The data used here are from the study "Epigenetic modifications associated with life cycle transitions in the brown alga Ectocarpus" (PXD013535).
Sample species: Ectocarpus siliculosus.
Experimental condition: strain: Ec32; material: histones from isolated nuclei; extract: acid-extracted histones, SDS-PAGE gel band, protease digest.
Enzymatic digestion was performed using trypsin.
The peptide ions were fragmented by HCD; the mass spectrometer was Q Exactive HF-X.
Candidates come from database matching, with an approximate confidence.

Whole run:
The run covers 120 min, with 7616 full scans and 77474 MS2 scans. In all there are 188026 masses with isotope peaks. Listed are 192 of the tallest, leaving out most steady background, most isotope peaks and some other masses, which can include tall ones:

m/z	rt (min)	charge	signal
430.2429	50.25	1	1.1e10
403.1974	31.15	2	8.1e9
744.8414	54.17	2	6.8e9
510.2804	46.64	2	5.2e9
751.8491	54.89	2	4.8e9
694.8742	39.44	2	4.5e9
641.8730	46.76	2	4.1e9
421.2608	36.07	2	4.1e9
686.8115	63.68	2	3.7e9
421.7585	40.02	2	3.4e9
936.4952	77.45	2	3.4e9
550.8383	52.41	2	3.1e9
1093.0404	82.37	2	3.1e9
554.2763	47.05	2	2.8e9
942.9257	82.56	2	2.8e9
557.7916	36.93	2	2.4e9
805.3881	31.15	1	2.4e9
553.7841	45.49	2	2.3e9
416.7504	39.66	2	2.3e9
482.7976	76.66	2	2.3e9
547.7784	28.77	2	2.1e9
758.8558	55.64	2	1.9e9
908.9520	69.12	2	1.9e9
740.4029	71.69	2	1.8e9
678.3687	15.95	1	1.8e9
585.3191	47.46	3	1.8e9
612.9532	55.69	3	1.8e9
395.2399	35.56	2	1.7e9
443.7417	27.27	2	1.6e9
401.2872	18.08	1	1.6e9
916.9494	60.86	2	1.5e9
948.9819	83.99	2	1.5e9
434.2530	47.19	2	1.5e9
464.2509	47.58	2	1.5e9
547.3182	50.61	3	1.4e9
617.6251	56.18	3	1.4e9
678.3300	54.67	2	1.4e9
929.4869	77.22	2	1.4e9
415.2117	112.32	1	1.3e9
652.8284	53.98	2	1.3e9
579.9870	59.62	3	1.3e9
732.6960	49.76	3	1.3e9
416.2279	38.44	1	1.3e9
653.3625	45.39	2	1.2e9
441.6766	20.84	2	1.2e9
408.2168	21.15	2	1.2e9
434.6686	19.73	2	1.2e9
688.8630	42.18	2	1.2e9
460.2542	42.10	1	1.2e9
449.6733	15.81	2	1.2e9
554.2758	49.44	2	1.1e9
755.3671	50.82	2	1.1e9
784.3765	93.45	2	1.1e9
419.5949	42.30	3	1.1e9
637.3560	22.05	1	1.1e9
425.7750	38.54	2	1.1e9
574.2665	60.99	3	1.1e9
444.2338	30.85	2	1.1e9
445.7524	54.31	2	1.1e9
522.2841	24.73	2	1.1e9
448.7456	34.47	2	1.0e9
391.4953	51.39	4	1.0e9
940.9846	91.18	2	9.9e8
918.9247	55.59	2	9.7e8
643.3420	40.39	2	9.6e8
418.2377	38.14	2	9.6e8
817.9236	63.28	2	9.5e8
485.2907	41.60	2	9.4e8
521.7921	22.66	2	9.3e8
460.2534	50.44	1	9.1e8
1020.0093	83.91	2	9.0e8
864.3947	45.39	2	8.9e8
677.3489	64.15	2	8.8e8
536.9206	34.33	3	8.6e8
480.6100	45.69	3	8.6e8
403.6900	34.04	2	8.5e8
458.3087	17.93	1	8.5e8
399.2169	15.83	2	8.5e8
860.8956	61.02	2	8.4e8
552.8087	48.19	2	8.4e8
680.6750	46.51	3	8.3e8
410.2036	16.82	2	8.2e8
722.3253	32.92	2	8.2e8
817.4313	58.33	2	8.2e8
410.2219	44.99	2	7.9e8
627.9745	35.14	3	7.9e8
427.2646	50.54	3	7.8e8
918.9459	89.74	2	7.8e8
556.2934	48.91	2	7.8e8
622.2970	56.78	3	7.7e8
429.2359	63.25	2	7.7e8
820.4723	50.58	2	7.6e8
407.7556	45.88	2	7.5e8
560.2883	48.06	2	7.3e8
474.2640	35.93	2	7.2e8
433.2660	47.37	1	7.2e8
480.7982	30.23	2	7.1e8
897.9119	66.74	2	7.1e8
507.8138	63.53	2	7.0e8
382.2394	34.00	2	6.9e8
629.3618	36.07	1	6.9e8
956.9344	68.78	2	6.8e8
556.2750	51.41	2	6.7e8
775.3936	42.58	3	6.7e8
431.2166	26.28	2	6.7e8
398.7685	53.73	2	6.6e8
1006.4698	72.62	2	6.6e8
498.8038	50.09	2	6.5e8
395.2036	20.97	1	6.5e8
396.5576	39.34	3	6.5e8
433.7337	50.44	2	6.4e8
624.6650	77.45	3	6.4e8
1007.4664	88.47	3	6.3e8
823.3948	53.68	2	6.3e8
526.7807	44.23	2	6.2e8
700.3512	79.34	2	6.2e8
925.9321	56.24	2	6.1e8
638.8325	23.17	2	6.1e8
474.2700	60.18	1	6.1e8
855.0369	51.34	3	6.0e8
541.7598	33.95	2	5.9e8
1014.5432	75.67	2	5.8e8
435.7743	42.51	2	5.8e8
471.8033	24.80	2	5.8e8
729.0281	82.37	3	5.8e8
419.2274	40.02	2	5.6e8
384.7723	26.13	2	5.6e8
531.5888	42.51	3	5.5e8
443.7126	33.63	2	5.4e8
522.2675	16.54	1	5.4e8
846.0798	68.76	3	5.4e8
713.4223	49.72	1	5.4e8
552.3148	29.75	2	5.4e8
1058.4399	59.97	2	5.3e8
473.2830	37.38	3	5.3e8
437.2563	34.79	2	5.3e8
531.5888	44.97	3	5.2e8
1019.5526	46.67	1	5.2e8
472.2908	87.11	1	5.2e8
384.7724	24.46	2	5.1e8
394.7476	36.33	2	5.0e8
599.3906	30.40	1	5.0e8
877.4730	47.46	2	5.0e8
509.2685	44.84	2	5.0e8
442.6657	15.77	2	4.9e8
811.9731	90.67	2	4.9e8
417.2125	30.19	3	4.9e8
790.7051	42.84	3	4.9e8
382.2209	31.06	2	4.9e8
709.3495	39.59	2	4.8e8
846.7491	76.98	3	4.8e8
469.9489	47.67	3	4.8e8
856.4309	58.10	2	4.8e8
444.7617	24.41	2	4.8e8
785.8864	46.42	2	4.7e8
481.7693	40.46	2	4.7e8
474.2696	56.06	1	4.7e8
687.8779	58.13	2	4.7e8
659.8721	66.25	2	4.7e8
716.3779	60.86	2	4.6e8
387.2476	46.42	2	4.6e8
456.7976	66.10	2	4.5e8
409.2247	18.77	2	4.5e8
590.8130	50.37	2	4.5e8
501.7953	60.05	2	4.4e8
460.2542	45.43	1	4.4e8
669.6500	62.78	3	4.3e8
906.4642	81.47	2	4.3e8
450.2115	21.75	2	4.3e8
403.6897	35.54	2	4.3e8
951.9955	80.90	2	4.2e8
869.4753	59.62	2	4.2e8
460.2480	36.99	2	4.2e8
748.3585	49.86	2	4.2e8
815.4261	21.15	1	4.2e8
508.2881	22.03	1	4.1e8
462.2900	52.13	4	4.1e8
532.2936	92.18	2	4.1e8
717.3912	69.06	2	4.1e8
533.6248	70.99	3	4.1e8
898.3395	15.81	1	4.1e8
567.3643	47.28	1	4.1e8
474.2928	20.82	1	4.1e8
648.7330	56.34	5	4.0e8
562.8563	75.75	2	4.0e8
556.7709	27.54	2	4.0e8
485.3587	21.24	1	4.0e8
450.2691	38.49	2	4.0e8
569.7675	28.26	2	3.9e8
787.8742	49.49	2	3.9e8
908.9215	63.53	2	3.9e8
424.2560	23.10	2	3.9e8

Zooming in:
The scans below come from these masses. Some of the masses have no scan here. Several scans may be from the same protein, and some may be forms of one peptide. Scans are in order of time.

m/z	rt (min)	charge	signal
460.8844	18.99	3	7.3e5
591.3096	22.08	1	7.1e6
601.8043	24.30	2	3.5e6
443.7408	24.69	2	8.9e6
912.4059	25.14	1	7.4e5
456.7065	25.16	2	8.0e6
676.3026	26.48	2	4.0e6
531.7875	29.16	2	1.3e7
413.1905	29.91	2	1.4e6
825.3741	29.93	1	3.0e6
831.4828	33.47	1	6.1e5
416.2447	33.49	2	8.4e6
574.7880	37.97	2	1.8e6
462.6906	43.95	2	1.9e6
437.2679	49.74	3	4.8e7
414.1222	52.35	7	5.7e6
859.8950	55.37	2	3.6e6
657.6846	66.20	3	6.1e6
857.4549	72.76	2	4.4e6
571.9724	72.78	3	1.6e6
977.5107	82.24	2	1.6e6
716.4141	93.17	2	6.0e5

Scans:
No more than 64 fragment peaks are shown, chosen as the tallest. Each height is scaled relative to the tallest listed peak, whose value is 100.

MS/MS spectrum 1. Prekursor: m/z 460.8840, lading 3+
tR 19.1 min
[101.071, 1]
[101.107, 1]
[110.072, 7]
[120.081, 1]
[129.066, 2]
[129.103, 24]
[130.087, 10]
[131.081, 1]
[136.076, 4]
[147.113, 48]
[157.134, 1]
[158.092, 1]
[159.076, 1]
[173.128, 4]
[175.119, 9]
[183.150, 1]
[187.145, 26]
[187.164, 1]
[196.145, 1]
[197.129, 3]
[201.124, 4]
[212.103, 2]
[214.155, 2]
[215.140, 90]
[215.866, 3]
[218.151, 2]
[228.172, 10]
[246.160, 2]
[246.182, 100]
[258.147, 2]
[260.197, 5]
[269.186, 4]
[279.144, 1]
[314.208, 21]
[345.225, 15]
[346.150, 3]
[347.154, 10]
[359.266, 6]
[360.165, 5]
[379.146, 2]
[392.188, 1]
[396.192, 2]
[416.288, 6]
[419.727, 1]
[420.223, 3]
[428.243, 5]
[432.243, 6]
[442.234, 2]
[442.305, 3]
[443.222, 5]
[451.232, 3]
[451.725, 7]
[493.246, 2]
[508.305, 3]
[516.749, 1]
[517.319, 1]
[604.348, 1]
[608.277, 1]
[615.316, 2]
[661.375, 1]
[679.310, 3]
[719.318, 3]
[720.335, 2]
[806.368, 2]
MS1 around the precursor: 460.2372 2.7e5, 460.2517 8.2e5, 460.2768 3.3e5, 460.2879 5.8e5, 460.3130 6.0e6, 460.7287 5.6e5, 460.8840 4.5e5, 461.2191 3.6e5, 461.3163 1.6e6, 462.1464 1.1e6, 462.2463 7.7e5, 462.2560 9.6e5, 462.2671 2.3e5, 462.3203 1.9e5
Interpretation: HPNPGSAYHGTSR (90%)
From: RING-type E3 ubiquitin transferase (Esi_0222_0006, D8LIP8)
Peak identities:
175.119 y1
110.072 imm H
136.076 imm Y
420.223 y4
396.192 y7²⁺
806.368 b8-H2O
720.335 y6
279.144 y5²⁺
158.092 y1-NH3
516.749 y10²⁺

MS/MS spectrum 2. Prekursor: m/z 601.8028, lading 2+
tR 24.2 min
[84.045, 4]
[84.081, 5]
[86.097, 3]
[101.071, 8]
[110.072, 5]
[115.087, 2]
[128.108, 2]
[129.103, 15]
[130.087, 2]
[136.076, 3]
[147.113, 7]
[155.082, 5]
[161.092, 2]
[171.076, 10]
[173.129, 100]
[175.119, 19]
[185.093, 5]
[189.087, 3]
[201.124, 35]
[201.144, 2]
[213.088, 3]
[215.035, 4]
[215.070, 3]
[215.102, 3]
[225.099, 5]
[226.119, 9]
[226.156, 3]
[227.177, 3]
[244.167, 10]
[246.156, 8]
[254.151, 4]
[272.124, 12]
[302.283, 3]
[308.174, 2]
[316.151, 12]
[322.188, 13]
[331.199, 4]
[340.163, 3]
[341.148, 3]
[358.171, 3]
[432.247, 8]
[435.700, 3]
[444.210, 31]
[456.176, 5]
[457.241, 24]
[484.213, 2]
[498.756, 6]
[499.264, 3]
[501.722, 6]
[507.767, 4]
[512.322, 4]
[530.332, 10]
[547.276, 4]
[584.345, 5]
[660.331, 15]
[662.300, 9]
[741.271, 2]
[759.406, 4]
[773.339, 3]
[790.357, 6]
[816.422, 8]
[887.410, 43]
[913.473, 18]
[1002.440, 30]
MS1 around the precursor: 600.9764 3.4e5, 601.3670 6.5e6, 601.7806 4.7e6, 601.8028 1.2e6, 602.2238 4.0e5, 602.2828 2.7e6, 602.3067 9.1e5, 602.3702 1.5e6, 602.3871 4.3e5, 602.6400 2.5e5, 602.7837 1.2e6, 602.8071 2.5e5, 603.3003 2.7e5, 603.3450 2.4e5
Interpretation: STTPGVGPSTGNK (90%)
From: Uncharacterized protein (Esi_0014_0027, D8LES9)
Peak identities:
444.210 b5
457.241 y10²⁺
913.473 y10
129.103 y1-H2O
660.331 y7
272.124 b3-H2O
171.076 b2-H2O
816.422 y9
147.113 y1
498.756 y11-H2O²⁺
84.081 imm K-NH3
507.767 y11²⁺
759.406 y8
254.151 internal-PGV
189.087 b2
130.087 y1-NH3
161.092 a2
Probably co-isolated: TVDPQDDTSPK, charge 2, m/z 601.78; its peaks: b2 201.124, y2 244.167, b3 316.151, y3 331.199, y4 432.247, y5 547.276, y6 662.300, y7 790.357, y8 887.410, y9 1002.440

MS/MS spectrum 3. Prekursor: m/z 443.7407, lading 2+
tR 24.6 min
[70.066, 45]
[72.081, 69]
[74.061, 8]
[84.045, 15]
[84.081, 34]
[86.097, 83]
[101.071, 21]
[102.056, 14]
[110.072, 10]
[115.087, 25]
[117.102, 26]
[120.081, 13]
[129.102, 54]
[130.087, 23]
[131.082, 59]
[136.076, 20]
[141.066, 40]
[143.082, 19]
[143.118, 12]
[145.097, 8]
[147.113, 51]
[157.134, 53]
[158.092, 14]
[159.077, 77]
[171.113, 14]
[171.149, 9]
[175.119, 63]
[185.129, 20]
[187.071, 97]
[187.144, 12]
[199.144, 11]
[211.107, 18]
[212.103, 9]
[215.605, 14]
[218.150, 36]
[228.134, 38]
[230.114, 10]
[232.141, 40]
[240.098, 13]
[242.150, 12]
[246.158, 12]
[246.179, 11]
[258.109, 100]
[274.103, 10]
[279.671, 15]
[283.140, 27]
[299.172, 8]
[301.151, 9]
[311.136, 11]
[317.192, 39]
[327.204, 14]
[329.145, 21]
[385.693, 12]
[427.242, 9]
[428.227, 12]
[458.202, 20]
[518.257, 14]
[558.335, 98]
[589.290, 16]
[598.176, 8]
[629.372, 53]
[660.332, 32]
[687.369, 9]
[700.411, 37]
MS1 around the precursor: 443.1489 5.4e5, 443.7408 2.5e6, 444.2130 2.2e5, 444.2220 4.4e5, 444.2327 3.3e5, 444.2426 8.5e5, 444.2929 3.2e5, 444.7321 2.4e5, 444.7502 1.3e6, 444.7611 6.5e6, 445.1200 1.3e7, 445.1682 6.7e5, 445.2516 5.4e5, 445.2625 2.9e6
Interpretation: ADAALQAAR (99%)
From: Uncharacterized protein (Esi_0186_0017, D8LH17)
Peak identities:
258.109 b3
558.335 y5
187.071 b2
86.097 imm L/I
159.077 a2
175.119 y1
629.372 y6
157.134 internal-AL-CO
317.192 y3
700.411 y7
115.087 internal-AA-CO
101.071 imm Q
329.145 b4
185.129 internal-AL
143.082 internal-AA
84.045 imm Q-NH3
279.671 y5²⁺
158.092 y1-NH3
240.098 b3-H2O
428.227 y4-NH3
242.150 internal-LQ
246.158 y2
311.136 b4-H2O
230.114 a3
427.242 y4-H2O
301.151 a4

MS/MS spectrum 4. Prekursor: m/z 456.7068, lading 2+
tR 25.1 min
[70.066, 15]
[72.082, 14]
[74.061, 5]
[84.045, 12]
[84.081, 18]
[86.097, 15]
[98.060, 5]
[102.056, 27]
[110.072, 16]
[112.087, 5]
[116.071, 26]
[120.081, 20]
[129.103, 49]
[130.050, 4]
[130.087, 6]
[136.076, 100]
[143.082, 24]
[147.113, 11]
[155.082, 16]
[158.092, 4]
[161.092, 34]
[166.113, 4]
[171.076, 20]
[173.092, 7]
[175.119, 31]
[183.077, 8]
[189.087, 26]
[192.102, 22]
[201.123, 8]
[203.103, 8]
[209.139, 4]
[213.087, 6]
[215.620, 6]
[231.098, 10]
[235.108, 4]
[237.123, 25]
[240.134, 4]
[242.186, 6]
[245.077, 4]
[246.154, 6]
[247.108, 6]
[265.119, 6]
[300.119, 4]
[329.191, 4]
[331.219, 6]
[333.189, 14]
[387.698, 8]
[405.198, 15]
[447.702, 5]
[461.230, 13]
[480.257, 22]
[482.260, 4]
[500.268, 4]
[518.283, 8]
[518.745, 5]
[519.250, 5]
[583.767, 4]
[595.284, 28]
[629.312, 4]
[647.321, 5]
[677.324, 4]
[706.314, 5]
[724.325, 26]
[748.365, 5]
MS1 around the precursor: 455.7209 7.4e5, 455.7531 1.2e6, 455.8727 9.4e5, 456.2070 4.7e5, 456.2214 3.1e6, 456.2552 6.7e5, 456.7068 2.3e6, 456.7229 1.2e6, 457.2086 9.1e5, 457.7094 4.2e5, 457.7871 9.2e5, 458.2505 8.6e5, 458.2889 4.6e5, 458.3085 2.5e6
Interpretation: STEDFSAR (99%)
From: Uncharacterized protein (Esi_0186_0017, D8LH17)
Peak identities:
161.092 a2
175.119 y1
595.284 y5
102.056 imm E
189.087 b2
724.325 y6
480.257 y4
171.076 b2-H2O
120.081 imm F
333.189 y3
84.045 imm E-H2O
246.154 y2
112.087 imm R-NH3
74.061 imm T
706.314 y6-H2O
447.702 p-H2O²⁺
300.119 b3-H2O
158.092 y1-NH3

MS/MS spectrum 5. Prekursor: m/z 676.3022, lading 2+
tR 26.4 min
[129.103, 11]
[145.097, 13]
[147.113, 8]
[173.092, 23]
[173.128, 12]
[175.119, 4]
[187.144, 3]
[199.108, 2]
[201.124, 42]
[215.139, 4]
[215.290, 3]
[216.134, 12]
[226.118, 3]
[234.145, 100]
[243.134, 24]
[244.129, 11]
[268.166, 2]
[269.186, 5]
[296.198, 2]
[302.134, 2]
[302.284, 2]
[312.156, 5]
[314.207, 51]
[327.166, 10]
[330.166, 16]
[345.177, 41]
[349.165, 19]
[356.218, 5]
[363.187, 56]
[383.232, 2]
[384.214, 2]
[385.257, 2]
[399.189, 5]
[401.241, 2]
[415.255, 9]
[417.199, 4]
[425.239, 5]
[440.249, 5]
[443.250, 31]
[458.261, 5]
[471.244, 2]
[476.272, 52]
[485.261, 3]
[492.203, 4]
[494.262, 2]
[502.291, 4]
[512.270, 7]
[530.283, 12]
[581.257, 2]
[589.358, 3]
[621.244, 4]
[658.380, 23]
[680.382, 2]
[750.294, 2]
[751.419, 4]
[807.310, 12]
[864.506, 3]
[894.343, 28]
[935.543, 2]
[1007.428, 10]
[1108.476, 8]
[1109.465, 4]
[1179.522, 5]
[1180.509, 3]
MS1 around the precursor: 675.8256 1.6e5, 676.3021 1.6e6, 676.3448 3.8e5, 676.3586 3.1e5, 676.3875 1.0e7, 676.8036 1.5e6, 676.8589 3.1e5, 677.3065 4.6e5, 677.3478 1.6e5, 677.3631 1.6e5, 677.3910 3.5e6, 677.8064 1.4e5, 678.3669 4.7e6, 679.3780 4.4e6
Interpretation: TAATLSGEESRDD (99%)
From: Uncharacterized protein (Esi_0186_0017, D8LH17)
Peak identities:
345.177 b4
894.343 y8
173.092 b2
145.097 a2
807.310 y7
216.134 a3
244.129 b3
1007.428 y9
327.166 b4-H2O
1108.476 y10
440.249 b5-H2O
1179.522 y11
458.261 b5
492.203 y4
621.244 y5
226.118 b3-H2O
581.257 y11-H2O²⁺
750.294 y6

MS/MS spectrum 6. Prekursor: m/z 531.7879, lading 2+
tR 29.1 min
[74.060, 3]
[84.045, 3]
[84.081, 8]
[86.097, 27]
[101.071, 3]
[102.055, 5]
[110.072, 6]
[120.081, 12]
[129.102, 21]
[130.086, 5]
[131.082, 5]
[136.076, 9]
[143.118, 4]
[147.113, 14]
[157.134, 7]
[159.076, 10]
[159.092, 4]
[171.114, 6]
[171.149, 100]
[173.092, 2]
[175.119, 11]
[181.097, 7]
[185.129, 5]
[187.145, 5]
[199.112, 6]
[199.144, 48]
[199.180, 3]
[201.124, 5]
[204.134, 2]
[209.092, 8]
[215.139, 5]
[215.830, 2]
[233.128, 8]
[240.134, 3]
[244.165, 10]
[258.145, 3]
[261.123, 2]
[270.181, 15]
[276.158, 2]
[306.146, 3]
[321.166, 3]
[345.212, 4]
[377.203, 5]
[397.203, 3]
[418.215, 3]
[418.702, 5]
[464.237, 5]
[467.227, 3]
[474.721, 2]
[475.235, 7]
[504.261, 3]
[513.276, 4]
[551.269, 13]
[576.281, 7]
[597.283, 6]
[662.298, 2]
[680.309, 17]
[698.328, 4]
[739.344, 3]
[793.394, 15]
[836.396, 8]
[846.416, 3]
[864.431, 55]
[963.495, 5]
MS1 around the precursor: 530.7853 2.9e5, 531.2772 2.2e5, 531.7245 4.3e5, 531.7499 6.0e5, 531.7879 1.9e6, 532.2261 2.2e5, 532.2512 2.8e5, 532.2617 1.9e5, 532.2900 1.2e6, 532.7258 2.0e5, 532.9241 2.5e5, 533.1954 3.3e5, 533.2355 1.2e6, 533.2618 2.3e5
Interpretation: VVALESSTEK (99%)
From: Uncharacterized protein (Esi_0186_0017, D8LH17)
Peak identities:
171.149 a2
864.431 y8
199.144 b2
86.097 imm L/I
129.102 y1-H2O
680.309 y6
270.181 b3
793.394 y7
147.113 y1
551.269 y5
84.081 imm K-NH3
157.134 internal-AL-CO
171.114 internal-VA
130.086 y1-NH3
963.495 y9
185.129 internal-AL
464.237 y4
102.055 imm E
377.203 y3
143.118 internal-VA-CO
846.416 y8-H2O
258.145 y2-H2O
397.203 y7²⁺
74.060 imm T
84.045 imm E-H2O
662.298 y6-H2O
276.158 y2

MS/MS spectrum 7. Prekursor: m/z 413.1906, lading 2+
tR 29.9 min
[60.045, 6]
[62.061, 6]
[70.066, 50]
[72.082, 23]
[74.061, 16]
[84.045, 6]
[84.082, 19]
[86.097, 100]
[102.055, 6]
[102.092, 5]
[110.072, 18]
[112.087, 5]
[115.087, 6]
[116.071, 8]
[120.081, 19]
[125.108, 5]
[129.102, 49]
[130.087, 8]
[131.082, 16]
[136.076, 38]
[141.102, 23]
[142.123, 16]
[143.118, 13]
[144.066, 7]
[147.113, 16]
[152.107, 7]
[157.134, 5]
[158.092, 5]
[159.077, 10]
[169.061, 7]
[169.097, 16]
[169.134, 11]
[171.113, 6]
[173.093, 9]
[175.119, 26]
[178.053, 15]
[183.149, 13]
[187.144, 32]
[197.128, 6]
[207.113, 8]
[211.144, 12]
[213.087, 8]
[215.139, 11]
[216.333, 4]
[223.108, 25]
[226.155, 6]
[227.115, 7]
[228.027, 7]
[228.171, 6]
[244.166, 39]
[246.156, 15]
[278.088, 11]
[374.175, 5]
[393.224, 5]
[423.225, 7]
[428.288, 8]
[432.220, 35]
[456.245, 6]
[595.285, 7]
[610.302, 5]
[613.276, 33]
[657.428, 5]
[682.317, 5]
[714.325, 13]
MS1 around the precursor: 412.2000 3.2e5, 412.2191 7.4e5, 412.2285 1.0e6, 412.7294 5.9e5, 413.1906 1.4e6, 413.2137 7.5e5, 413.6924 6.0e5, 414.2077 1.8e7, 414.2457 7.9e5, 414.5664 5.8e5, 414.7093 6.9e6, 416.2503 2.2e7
Interpretation: (ac)-TSYGEAR (99%)
From: Uncharacterized protein (Esi_0014_0027, D8LES9)
Peak identities:
136.076 imm Y
432.220 y4
175.119 y1
74.061 imm T
246.156 y2
116.071 a1
213.087 b2-H2O
595.285 y5
144.066 b1
60.045 imm S
102.055 imm E
84.045 imm E-H2O
158.092 y1-NH3
112.087 imm R-NH3
682.317 y6

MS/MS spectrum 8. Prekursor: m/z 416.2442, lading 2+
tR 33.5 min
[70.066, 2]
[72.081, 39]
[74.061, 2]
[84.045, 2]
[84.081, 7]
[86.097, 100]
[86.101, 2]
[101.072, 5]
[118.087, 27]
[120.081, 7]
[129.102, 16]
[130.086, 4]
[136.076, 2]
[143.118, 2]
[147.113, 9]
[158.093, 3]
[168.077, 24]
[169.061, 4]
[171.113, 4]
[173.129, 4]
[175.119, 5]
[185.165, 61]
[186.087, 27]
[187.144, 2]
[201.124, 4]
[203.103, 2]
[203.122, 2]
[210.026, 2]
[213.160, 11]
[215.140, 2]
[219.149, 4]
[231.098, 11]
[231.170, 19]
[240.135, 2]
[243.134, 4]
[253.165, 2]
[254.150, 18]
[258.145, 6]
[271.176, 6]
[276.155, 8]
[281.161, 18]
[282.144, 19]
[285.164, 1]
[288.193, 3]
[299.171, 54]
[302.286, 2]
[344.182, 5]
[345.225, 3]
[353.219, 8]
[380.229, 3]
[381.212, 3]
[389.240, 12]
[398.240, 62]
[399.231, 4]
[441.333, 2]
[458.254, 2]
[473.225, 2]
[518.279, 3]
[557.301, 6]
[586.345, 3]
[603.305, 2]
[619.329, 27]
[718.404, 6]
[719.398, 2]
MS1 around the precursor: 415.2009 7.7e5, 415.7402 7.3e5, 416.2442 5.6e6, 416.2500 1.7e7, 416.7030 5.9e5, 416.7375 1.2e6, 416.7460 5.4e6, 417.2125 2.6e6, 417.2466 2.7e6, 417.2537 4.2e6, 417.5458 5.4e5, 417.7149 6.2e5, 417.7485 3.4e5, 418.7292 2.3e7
Interpretation: LVTELEK (99%)
From: Uncharacterized protein (Esi_0186_0017, D8LH17)
Peak identities:
86.097 imm L/I
185.165 a2
72.081 imm V
619.329 y5
129.102 y1-H2O
389.240 y3
231.098 internal-TE
213.160 b2
147.113 y1
276.155 y2
84.081 imm K-NH3
258.145 y2-H2O
718.404 y6
344.182 internal-TEL
201.124 internal-VT
173.129 internal-VT-CO
243.134 internal-EL
130.086 y1-NH3
518.279 y4
473.225 internal-TELE
84.045 imm E-H2O
203.103 internal-TE-CO
74.061 imm T
215.140 internal-EL-CO

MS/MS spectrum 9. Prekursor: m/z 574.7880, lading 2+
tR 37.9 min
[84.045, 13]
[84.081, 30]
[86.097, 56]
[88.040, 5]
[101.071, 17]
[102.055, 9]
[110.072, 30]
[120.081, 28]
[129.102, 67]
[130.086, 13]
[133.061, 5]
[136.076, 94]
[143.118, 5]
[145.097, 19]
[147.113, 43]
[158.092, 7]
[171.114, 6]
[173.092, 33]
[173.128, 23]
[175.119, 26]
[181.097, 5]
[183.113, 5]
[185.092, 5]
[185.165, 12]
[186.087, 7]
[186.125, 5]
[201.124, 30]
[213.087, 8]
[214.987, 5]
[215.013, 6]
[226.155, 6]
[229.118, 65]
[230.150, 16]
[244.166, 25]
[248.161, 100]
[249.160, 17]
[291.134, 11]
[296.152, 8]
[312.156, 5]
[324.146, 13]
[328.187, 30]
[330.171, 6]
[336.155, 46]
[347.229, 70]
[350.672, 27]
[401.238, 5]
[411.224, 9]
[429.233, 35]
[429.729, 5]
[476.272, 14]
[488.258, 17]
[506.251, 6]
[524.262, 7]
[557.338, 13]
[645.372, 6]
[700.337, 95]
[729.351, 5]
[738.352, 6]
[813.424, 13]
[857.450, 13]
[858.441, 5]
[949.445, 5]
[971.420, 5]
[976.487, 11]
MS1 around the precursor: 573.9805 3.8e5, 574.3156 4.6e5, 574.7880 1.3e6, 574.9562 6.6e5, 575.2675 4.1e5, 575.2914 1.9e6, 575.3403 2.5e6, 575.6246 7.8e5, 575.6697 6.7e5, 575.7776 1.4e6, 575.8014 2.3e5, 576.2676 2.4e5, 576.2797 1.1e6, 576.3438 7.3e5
Interpretation: TAYLPDNAAGR (99%)
From: RING-type E3 ubiquitin transferase (Esi_0222_0006, D8LIP8)
Peak identities:
700.337 y7
136.076 imm Y
86.097 imm L/I
336.155 b3
173.092 b2
350.672 y7²⁺
175.119 y1
145.097 a2
488.258 y5
813.424 y8
976.487 y9
158.092 y1-NH3
524.262 y10²⁺
88.040 imm D

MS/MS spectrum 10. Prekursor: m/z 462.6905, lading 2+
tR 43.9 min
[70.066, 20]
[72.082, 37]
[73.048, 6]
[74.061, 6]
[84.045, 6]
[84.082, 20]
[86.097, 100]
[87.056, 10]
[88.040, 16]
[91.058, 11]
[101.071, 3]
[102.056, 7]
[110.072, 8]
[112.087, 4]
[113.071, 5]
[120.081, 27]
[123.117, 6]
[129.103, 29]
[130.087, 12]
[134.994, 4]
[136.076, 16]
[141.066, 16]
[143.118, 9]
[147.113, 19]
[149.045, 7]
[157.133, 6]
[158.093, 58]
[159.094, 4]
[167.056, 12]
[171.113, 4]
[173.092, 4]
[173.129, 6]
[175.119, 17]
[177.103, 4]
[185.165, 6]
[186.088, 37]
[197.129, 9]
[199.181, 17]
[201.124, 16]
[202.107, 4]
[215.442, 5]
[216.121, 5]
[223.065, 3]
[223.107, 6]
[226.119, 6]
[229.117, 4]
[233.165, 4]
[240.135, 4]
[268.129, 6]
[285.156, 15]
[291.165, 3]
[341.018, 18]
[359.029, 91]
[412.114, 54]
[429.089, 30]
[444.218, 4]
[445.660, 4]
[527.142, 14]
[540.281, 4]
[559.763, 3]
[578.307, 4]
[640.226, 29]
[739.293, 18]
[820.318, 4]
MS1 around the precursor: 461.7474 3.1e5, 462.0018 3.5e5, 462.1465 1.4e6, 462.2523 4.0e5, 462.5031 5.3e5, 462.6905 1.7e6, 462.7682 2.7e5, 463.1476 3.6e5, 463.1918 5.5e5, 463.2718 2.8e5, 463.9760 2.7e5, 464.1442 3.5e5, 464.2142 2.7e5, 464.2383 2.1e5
Interpretation: no peptide assigned

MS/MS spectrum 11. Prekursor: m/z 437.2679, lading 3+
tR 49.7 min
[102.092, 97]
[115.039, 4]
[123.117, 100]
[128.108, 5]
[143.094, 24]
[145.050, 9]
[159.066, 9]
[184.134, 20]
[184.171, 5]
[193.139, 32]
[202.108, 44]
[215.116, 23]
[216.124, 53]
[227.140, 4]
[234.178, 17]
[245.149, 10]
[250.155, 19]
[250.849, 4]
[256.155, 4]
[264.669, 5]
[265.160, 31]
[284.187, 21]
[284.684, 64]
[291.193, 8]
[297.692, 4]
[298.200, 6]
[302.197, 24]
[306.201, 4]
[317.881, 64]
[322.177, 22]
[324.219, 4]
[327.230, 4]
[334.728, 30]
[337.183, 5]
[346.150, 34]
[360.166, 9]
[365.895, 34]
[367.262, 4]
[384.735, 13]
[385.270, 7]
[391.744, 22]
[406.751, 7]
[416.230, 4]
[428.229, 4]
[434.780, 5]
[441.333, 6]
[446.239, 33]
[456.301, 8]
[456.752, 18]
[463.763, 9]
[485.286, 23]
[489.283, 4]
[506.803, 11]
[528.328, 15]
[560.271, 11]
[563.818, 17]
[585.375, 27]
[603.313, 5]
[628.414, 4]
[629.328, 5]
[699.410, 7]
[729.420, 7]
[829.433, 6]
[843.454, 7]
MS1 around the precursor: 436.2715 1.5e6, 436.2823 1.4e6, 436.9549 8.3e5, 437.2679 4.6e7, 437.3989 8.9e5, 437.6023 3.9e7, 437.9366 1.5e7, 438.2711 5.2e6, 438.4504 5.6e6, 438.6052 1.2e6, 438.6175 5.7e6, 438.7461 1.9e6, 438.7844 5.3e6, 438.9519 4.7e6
Interpretation: unassigned

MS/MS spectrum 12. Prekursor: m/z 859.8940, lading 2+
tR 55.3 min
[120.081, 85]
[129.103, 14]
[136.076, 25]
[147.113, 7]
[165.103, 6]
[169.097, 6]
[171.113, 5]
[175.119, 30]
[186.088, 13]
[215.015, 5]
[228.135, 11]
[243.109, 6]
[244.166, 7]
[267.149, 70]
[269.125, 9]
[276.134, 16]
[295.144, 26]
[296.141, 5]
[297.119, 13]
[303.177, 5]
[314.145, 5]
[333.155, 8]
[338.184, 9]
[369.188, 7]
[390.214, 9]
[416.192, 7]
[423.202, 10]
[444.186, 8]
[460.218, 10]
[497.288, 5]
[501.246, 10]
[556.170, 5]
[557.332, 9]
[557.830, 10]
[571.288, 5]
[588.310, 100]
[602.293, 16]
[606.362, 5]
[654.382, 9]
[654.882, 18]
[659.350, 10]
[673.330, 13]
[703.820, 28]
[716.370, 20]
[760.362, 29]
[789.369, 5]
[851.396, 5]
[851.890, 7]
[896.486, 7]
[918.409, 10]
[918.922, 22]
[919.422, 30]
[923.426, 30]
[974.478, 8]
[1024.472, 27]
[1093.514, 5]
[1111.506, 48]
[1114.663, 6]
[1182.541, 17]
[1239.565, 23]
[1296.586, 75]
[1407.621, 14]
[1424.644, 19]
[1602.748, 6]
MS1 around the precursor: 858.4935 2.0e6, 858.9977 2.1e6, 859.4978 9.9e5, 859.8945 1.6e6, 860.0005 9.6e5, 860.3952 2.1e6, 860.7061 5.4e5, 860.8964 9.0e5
Interpretation: FFQGGASTYSATYYR (99%)
From: Uncharacterized protein (Esi_0014_0027, D8LES9)
Peak identities:
120.081 imm F
1296.586 y12
267.149 a2
1111.506 y9
175.119 y1
923.426 y7
760.362 y6
703.820 y13-H2O²⁺
1024.472 y8
295.144 b2
136.076 imm Y
1239.565 y11
1424.644 y13
1182.541 y10
276.134 internal-FQ
602.293 y4
1407.621 y13-NH3
186.088 internal-QG
673.330 y5
501.246 y3
423.202 b3
338.184 y2
333.155 internal-FQG
243.109 internal-QGG
314.145 internal-QGGA

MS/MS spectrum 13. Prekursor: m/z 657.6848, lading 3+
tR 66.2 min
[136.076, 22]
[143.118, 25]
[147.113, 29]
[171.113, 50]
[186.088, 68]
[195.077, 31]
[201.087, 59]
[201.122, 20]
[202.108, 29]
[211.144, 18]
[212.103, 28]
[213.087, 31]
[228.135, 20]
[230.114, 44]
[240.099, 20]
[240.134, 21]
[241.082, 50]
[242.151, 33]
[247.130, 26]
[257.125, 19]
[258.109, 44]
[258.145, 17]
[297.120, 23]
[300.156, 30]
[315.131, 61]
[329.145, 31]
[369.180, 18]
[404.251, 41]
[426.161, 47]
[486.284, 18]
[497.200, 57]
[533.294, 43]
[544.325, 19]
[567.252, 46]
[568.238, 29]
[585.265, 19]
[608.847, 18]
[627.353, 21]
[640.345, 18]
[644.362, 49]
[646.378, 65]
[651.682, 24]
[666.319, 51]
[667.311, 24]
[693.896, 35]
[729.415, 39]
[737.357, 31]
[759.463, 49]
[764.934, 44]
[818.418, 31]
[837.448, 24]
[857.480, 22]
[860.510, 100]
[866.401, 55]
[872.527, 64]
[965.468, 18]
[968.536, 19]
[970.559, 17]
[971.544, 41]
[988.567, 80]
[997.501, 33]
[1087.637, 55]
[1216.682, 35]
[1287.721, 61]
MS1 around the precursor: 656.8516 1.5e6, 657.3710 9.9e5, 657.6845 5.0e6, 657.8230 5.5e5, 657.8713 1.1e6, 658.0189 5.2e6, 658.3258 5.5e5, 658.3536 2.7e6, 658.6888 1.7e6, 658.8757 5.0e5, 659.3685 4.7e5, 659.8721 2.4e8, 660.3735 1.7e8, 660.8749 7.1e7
Interpretation: QEGQAAVAEVQTLLEKEK (99%)
From: Uncharacterized protein (Esi_0186_0017, D8LH17)
Peak identities:
860.510 y7
988.567 y8
186.088 internal-GQ
646.378 y5
1287.721 y11
315.131 b3
201.087 internal-AE
497.200 b5-NH3
866.401 b9-H2O
1087.637 y9
666.319 b7-H2O
241.082 b2-NH3
171.113 internal-AV
759.463 y6
644.362 y11²⁺
426.161 b4-NH3
567.252 b6-H2O
764.934 y14²⁺
258.109 b2
230.114 a2
533.294 y4
404.251 y3
971.544 y8-NH3
729.415 y13²⁺
693.896 y12²⁺
1216.682 y10
242.151 internal-AAV
737.357 b8-H2O
300.156 internal-VAE
568.238 b6-NH3
147.113 y1
143.118 internal-AV-CO
667.311 b7-NH3
651.682 p-H2O³⁺
297.120 b3-H2O
857.480 y16²⁺
240.099 b2-H2O
228.135 internal-VQ
544.325 y9²⁺
257.125 internal-GQA
585.265 b6
965.468 b10-H2O
608.847 y10²⁺
970.559 y8-H2O
258.145 y2-H2O

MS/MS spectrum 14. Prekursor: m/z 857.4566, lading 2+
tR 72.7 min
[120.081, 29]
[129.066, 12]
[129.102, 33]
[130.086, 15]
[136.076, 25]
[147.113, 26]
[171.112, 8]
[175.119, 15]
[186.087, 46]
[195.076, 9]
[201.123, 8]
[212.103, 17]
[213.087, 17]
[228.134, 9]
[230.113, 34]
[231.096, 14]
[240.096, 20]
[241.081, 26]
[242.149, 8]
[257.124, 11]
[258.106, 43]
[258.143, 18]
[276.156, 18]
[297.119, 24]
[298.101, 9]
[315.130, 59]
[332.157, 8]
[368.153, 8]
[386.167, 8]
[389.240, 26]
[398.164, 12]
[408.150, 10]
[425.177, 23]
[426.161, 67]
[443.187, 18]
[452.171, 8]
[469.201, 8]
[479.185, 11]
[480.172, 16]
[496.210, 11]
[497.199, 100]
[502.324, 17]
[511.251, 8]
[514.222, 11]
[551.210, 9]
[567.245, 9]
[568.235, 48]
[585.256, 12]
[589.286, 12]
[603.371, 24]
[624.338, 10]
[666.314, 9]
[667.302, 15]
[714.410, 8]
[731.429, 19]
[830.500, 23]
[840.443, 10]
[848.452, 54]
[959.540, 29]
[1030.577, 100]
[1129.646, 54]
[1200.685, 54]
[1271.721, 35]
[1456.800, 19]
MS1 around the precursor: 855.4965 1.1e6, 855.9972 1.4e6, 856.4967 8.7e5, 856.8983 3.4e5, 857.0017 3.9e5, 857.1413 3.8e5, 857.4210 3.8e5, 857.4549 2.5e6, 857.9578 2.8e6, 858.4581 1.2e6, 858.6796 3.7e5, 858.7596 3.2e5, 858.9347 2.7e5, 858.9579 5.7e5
Compared with scan 13, this peptide measures about 257.13 Da lighter. The peaks in common include that scan's b2, b3 and y1. Moved by the same mass: that scan's y4 to 276.156 (y2 here), y5 to 389.240 (y3 here), y6 to 502.324 (y4 here), y7 to 603.371 (y5 here), y8 to 731.429 (y6 here).
Interpretation: QEGQAAVAEVQTLLEK (99%)
From: Uncharacterized protein (Esi_0186_0017, D8LH17)
Peak identities:
497.199 b5-NH3
1030.577 y9
426.161 b4-NH3
315.130 b3
848.452 p-H2O²⁺
1129.646 y10
1200.685 y11
568.235 b6-NH3
186.087 internal-GQ
258.106 b2
1271.721 y12
230.113 a2
129.102 y1-H2O
959.540 y8
147.113 y1
241.081 b2-NH3
389.240 y3
297.119 b3-H2O
603.371 y5
830.500 y7
425.177 b4-H2O
240.096 b2-H2O
1456.800 y14
731.429 y6
258.143 y2-H2O
276.156 y2
443.187 b4
502.324 y4
667.302 b7-NH3
130.086 y1-NH3
496.210 b5-H2O
257.124 internal-GQA
514.222 b5
228.134 internal-VQ
298.101 b3-NH3
666.314 b7-H2O
171.112 internal-AV
242.149 internal-AAV
386.167 internal-EGQA
714.410 y6-NH3

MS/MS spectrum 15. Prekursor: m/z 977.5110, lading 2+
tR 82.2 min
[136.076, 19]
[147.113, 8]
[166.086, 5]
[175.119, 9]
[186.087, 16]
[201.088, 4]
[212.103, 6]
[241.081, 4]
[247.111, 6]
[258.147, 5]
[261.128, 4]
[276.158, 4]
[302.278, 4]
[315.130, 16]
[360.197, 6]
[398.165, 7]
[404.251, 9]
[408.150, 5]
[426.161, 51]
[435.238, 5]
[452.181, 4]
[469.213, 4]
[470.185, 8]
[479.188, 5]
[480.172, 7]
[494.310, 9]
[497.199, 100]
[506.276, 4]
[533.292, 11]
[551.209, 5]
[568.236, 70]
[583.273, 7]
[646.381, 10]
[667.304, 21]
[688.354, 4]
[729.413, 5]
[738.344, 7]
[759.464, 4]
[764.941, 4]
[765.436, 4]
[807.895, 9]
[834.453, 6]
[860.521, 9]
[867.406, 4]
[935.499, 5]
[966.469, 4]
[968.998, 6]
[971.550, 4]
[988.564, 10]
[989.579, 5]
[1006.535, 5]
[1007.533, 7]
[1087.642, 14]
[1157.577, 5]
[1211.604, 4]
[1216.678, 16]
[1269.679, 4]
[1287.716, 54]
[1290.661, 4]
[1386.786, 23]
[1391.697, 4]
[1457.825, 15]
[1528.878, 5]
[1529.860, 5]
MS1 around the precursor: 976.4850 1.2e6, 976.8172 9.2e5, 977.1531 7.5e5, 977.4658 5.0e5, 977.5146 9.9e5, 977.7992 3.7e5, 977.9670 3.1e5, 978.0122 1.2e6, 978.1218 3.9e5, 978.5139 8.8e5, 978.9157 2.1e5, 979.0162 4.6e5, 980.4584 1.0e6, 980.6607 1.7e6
Against scan 13, this peptide measures about 17.03 Da lighter. Shared peaks include scan 13's y6, y7, y8, y9, y10, y11, y13²⁺ and y14²⁺. Moved by the same mass: scan 13's b2 to 241.081, b6 to 568.236.
Interpretation: (pyro)-QEGQAAVAEVQTLLEKEK (99%)
From: Uncharacterized protein (Esi_0186_0017, D8LH17)
Peak identities:
497.199 b5
568.236 b6
1287.716 y11
426.161 b4
1386.786 y12
667.304 b7
1216.678 y10
186.087 internal-GQ
315.130 internal-EGQ
1457.825 y13
1087.642 y9
533.292 y4
646.381 y5
988.564 y8
404.251 y3
860.521 y7
147.113 y1
398.165 a4
738.344 b8
480.172 b5-NH3
968.998 p-NH3²⁺
1528.878 y14
551.209 b6-NH3
408.150 b4-H2O
729.413 y13²⁺
479.188 b5-H2O
258.147 y2-H2O
971.550 y8-NH3
765.436 y14²⁺ M+1
241.081 b2
201.088 internal-AE
966.469 b10
764.941 y14²⁺
759.464 y6
276.158 y2

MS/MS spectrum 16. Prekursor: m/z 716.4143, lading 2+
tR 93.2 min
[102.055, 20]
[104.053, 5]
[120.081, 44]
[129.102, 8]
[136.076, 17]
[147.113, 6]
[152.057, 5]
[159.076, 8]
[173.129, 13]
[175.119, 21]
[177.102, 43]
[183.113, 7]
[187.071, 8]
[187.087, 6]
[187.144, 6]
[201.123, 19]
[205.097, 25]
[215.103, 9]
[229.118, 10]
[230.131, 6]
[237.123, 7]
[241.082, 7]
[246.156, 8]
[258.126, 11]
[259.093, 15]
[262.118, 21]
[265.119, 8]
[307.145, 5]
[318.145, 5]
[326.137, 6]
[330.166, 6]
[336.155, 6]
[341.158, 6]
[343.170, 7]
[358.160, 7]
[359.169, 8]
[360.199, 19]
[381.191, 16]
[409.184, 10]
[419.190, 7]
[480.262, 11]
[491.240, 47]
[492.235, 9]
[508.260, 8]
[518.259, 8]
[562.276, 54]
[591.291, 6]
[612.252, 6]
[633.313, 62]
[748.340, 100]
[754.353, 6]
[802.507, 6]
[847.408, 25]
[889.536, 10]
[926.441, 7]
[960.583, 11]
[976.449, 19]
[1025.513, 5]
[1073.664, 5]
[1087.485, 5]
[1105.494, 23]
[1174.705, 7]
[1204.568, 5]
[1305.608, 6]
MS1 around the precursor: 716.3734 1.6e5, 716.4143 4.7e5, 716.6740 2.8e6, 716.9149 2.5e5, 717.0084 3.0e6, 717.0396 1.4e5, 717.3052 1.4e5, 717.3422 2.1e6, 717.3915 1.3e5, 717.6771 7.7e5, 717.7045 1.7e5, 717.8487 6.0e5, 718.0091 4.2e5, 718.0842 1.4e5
Interpretation: AWTLASGLLASLTK (90%)
From: THO complex subunit 2 (Esi_0113_0005, D8LD24)
Peak identities:
960.583 y10
258.126 b2
889.536 y9
129.102 y1-H2O
359.169 b3
1174.705 y12
230.131 a2
341.158 b3-H2O
147.113 y1
802.507 y8
1073.664 y11

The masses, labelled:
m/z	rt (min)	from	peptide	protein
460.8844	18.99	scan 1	HPNPGSAYHGTSR	RING-type E3 ubiquitin transferase (D8LIP8)
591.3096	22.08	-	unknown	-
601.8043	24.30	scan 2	STTPGVGPSTGNK	Uncharacterized protein (D8LES9)
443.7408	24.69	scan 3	ADAALQAAR	Uncharacterized protein (D8LH17)
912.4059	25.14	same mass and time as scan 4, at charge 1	STEDFSAR	Uncharacterized protein (D8LH17)
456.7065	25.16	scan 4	STEDFSAR	Uncharacterized protein (D8LH17)
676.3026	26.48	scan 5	TAATLSGEESRDD	Uncharacterized protein (D8LH17)
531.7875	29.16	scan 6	VVALESSTEK	Uncharacterized protein (D8LH17)
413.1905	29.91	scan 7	(ac)-TSYGEAR	Uncharacterized protein (D8LES9)
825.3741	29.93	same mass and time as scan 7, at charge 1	(ac)-TSYGEAR	Uncharacterized protein (D8LES9)
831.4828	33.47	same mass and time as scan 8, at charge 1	LVTELEK	Uncharacterized protein (D8LH17)
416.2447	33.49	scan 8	LVTELEK	Uncharacterized protein (D8LH17)
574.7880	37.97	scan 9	TAYLPDNAAGR	RING-type E3 ubiquitin transferase (D8LIP8)
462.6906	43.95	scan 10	unknown	-
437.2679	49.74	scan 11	unknown	-
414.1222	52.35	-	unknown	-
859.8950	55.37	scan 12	FFQGGASTYSATYYR	Uncharacterized protein (D8LES9)
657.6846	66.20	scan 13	QEGQAAVAEVQTLLEKEK	Uncharacterized protein (D8LH17)
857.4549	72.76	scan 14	QEGQAAVAEVQTLLEK	Uncharacterized protein (D8LH17)
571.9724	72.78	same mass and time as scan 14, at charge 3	QEGQAAVAEVQTLLEK	Uncharacterized protein (D8LH17)
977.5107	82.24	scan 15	(pyro)-QEGQAAVAEVQTLLEKEK	Uncharacterized protein (D8LH17)
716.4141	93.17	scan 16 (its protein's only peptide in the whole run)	AWTLASGLLASLTK	THO complex subunit 2 (D8LD24) (rests on one peptide)

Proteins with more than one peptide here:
- Scans 1 and 9: 2 peptides of RING-type E3 ubiquitin transferase (Esi_0222_0006, D8LIP8). These scans cover residues 325-348 of its 417 residues.
- Scans 2, 7 and 12: 3 peptides of Uncharacterized protein (Esi_0014_0027, D8LES9). These scans cover residues 2-8, 180-194 and 262-274 of its 352 residues.
- Scans 3, 4, 5, 6, 8, 13, 14 and 15: 7 peptides of Uncharacterized protein (Esi_0186_0017, D8LH17). These scans cover residues 492-518, 538-555, 591-597 and 656-668 of its 668 residues.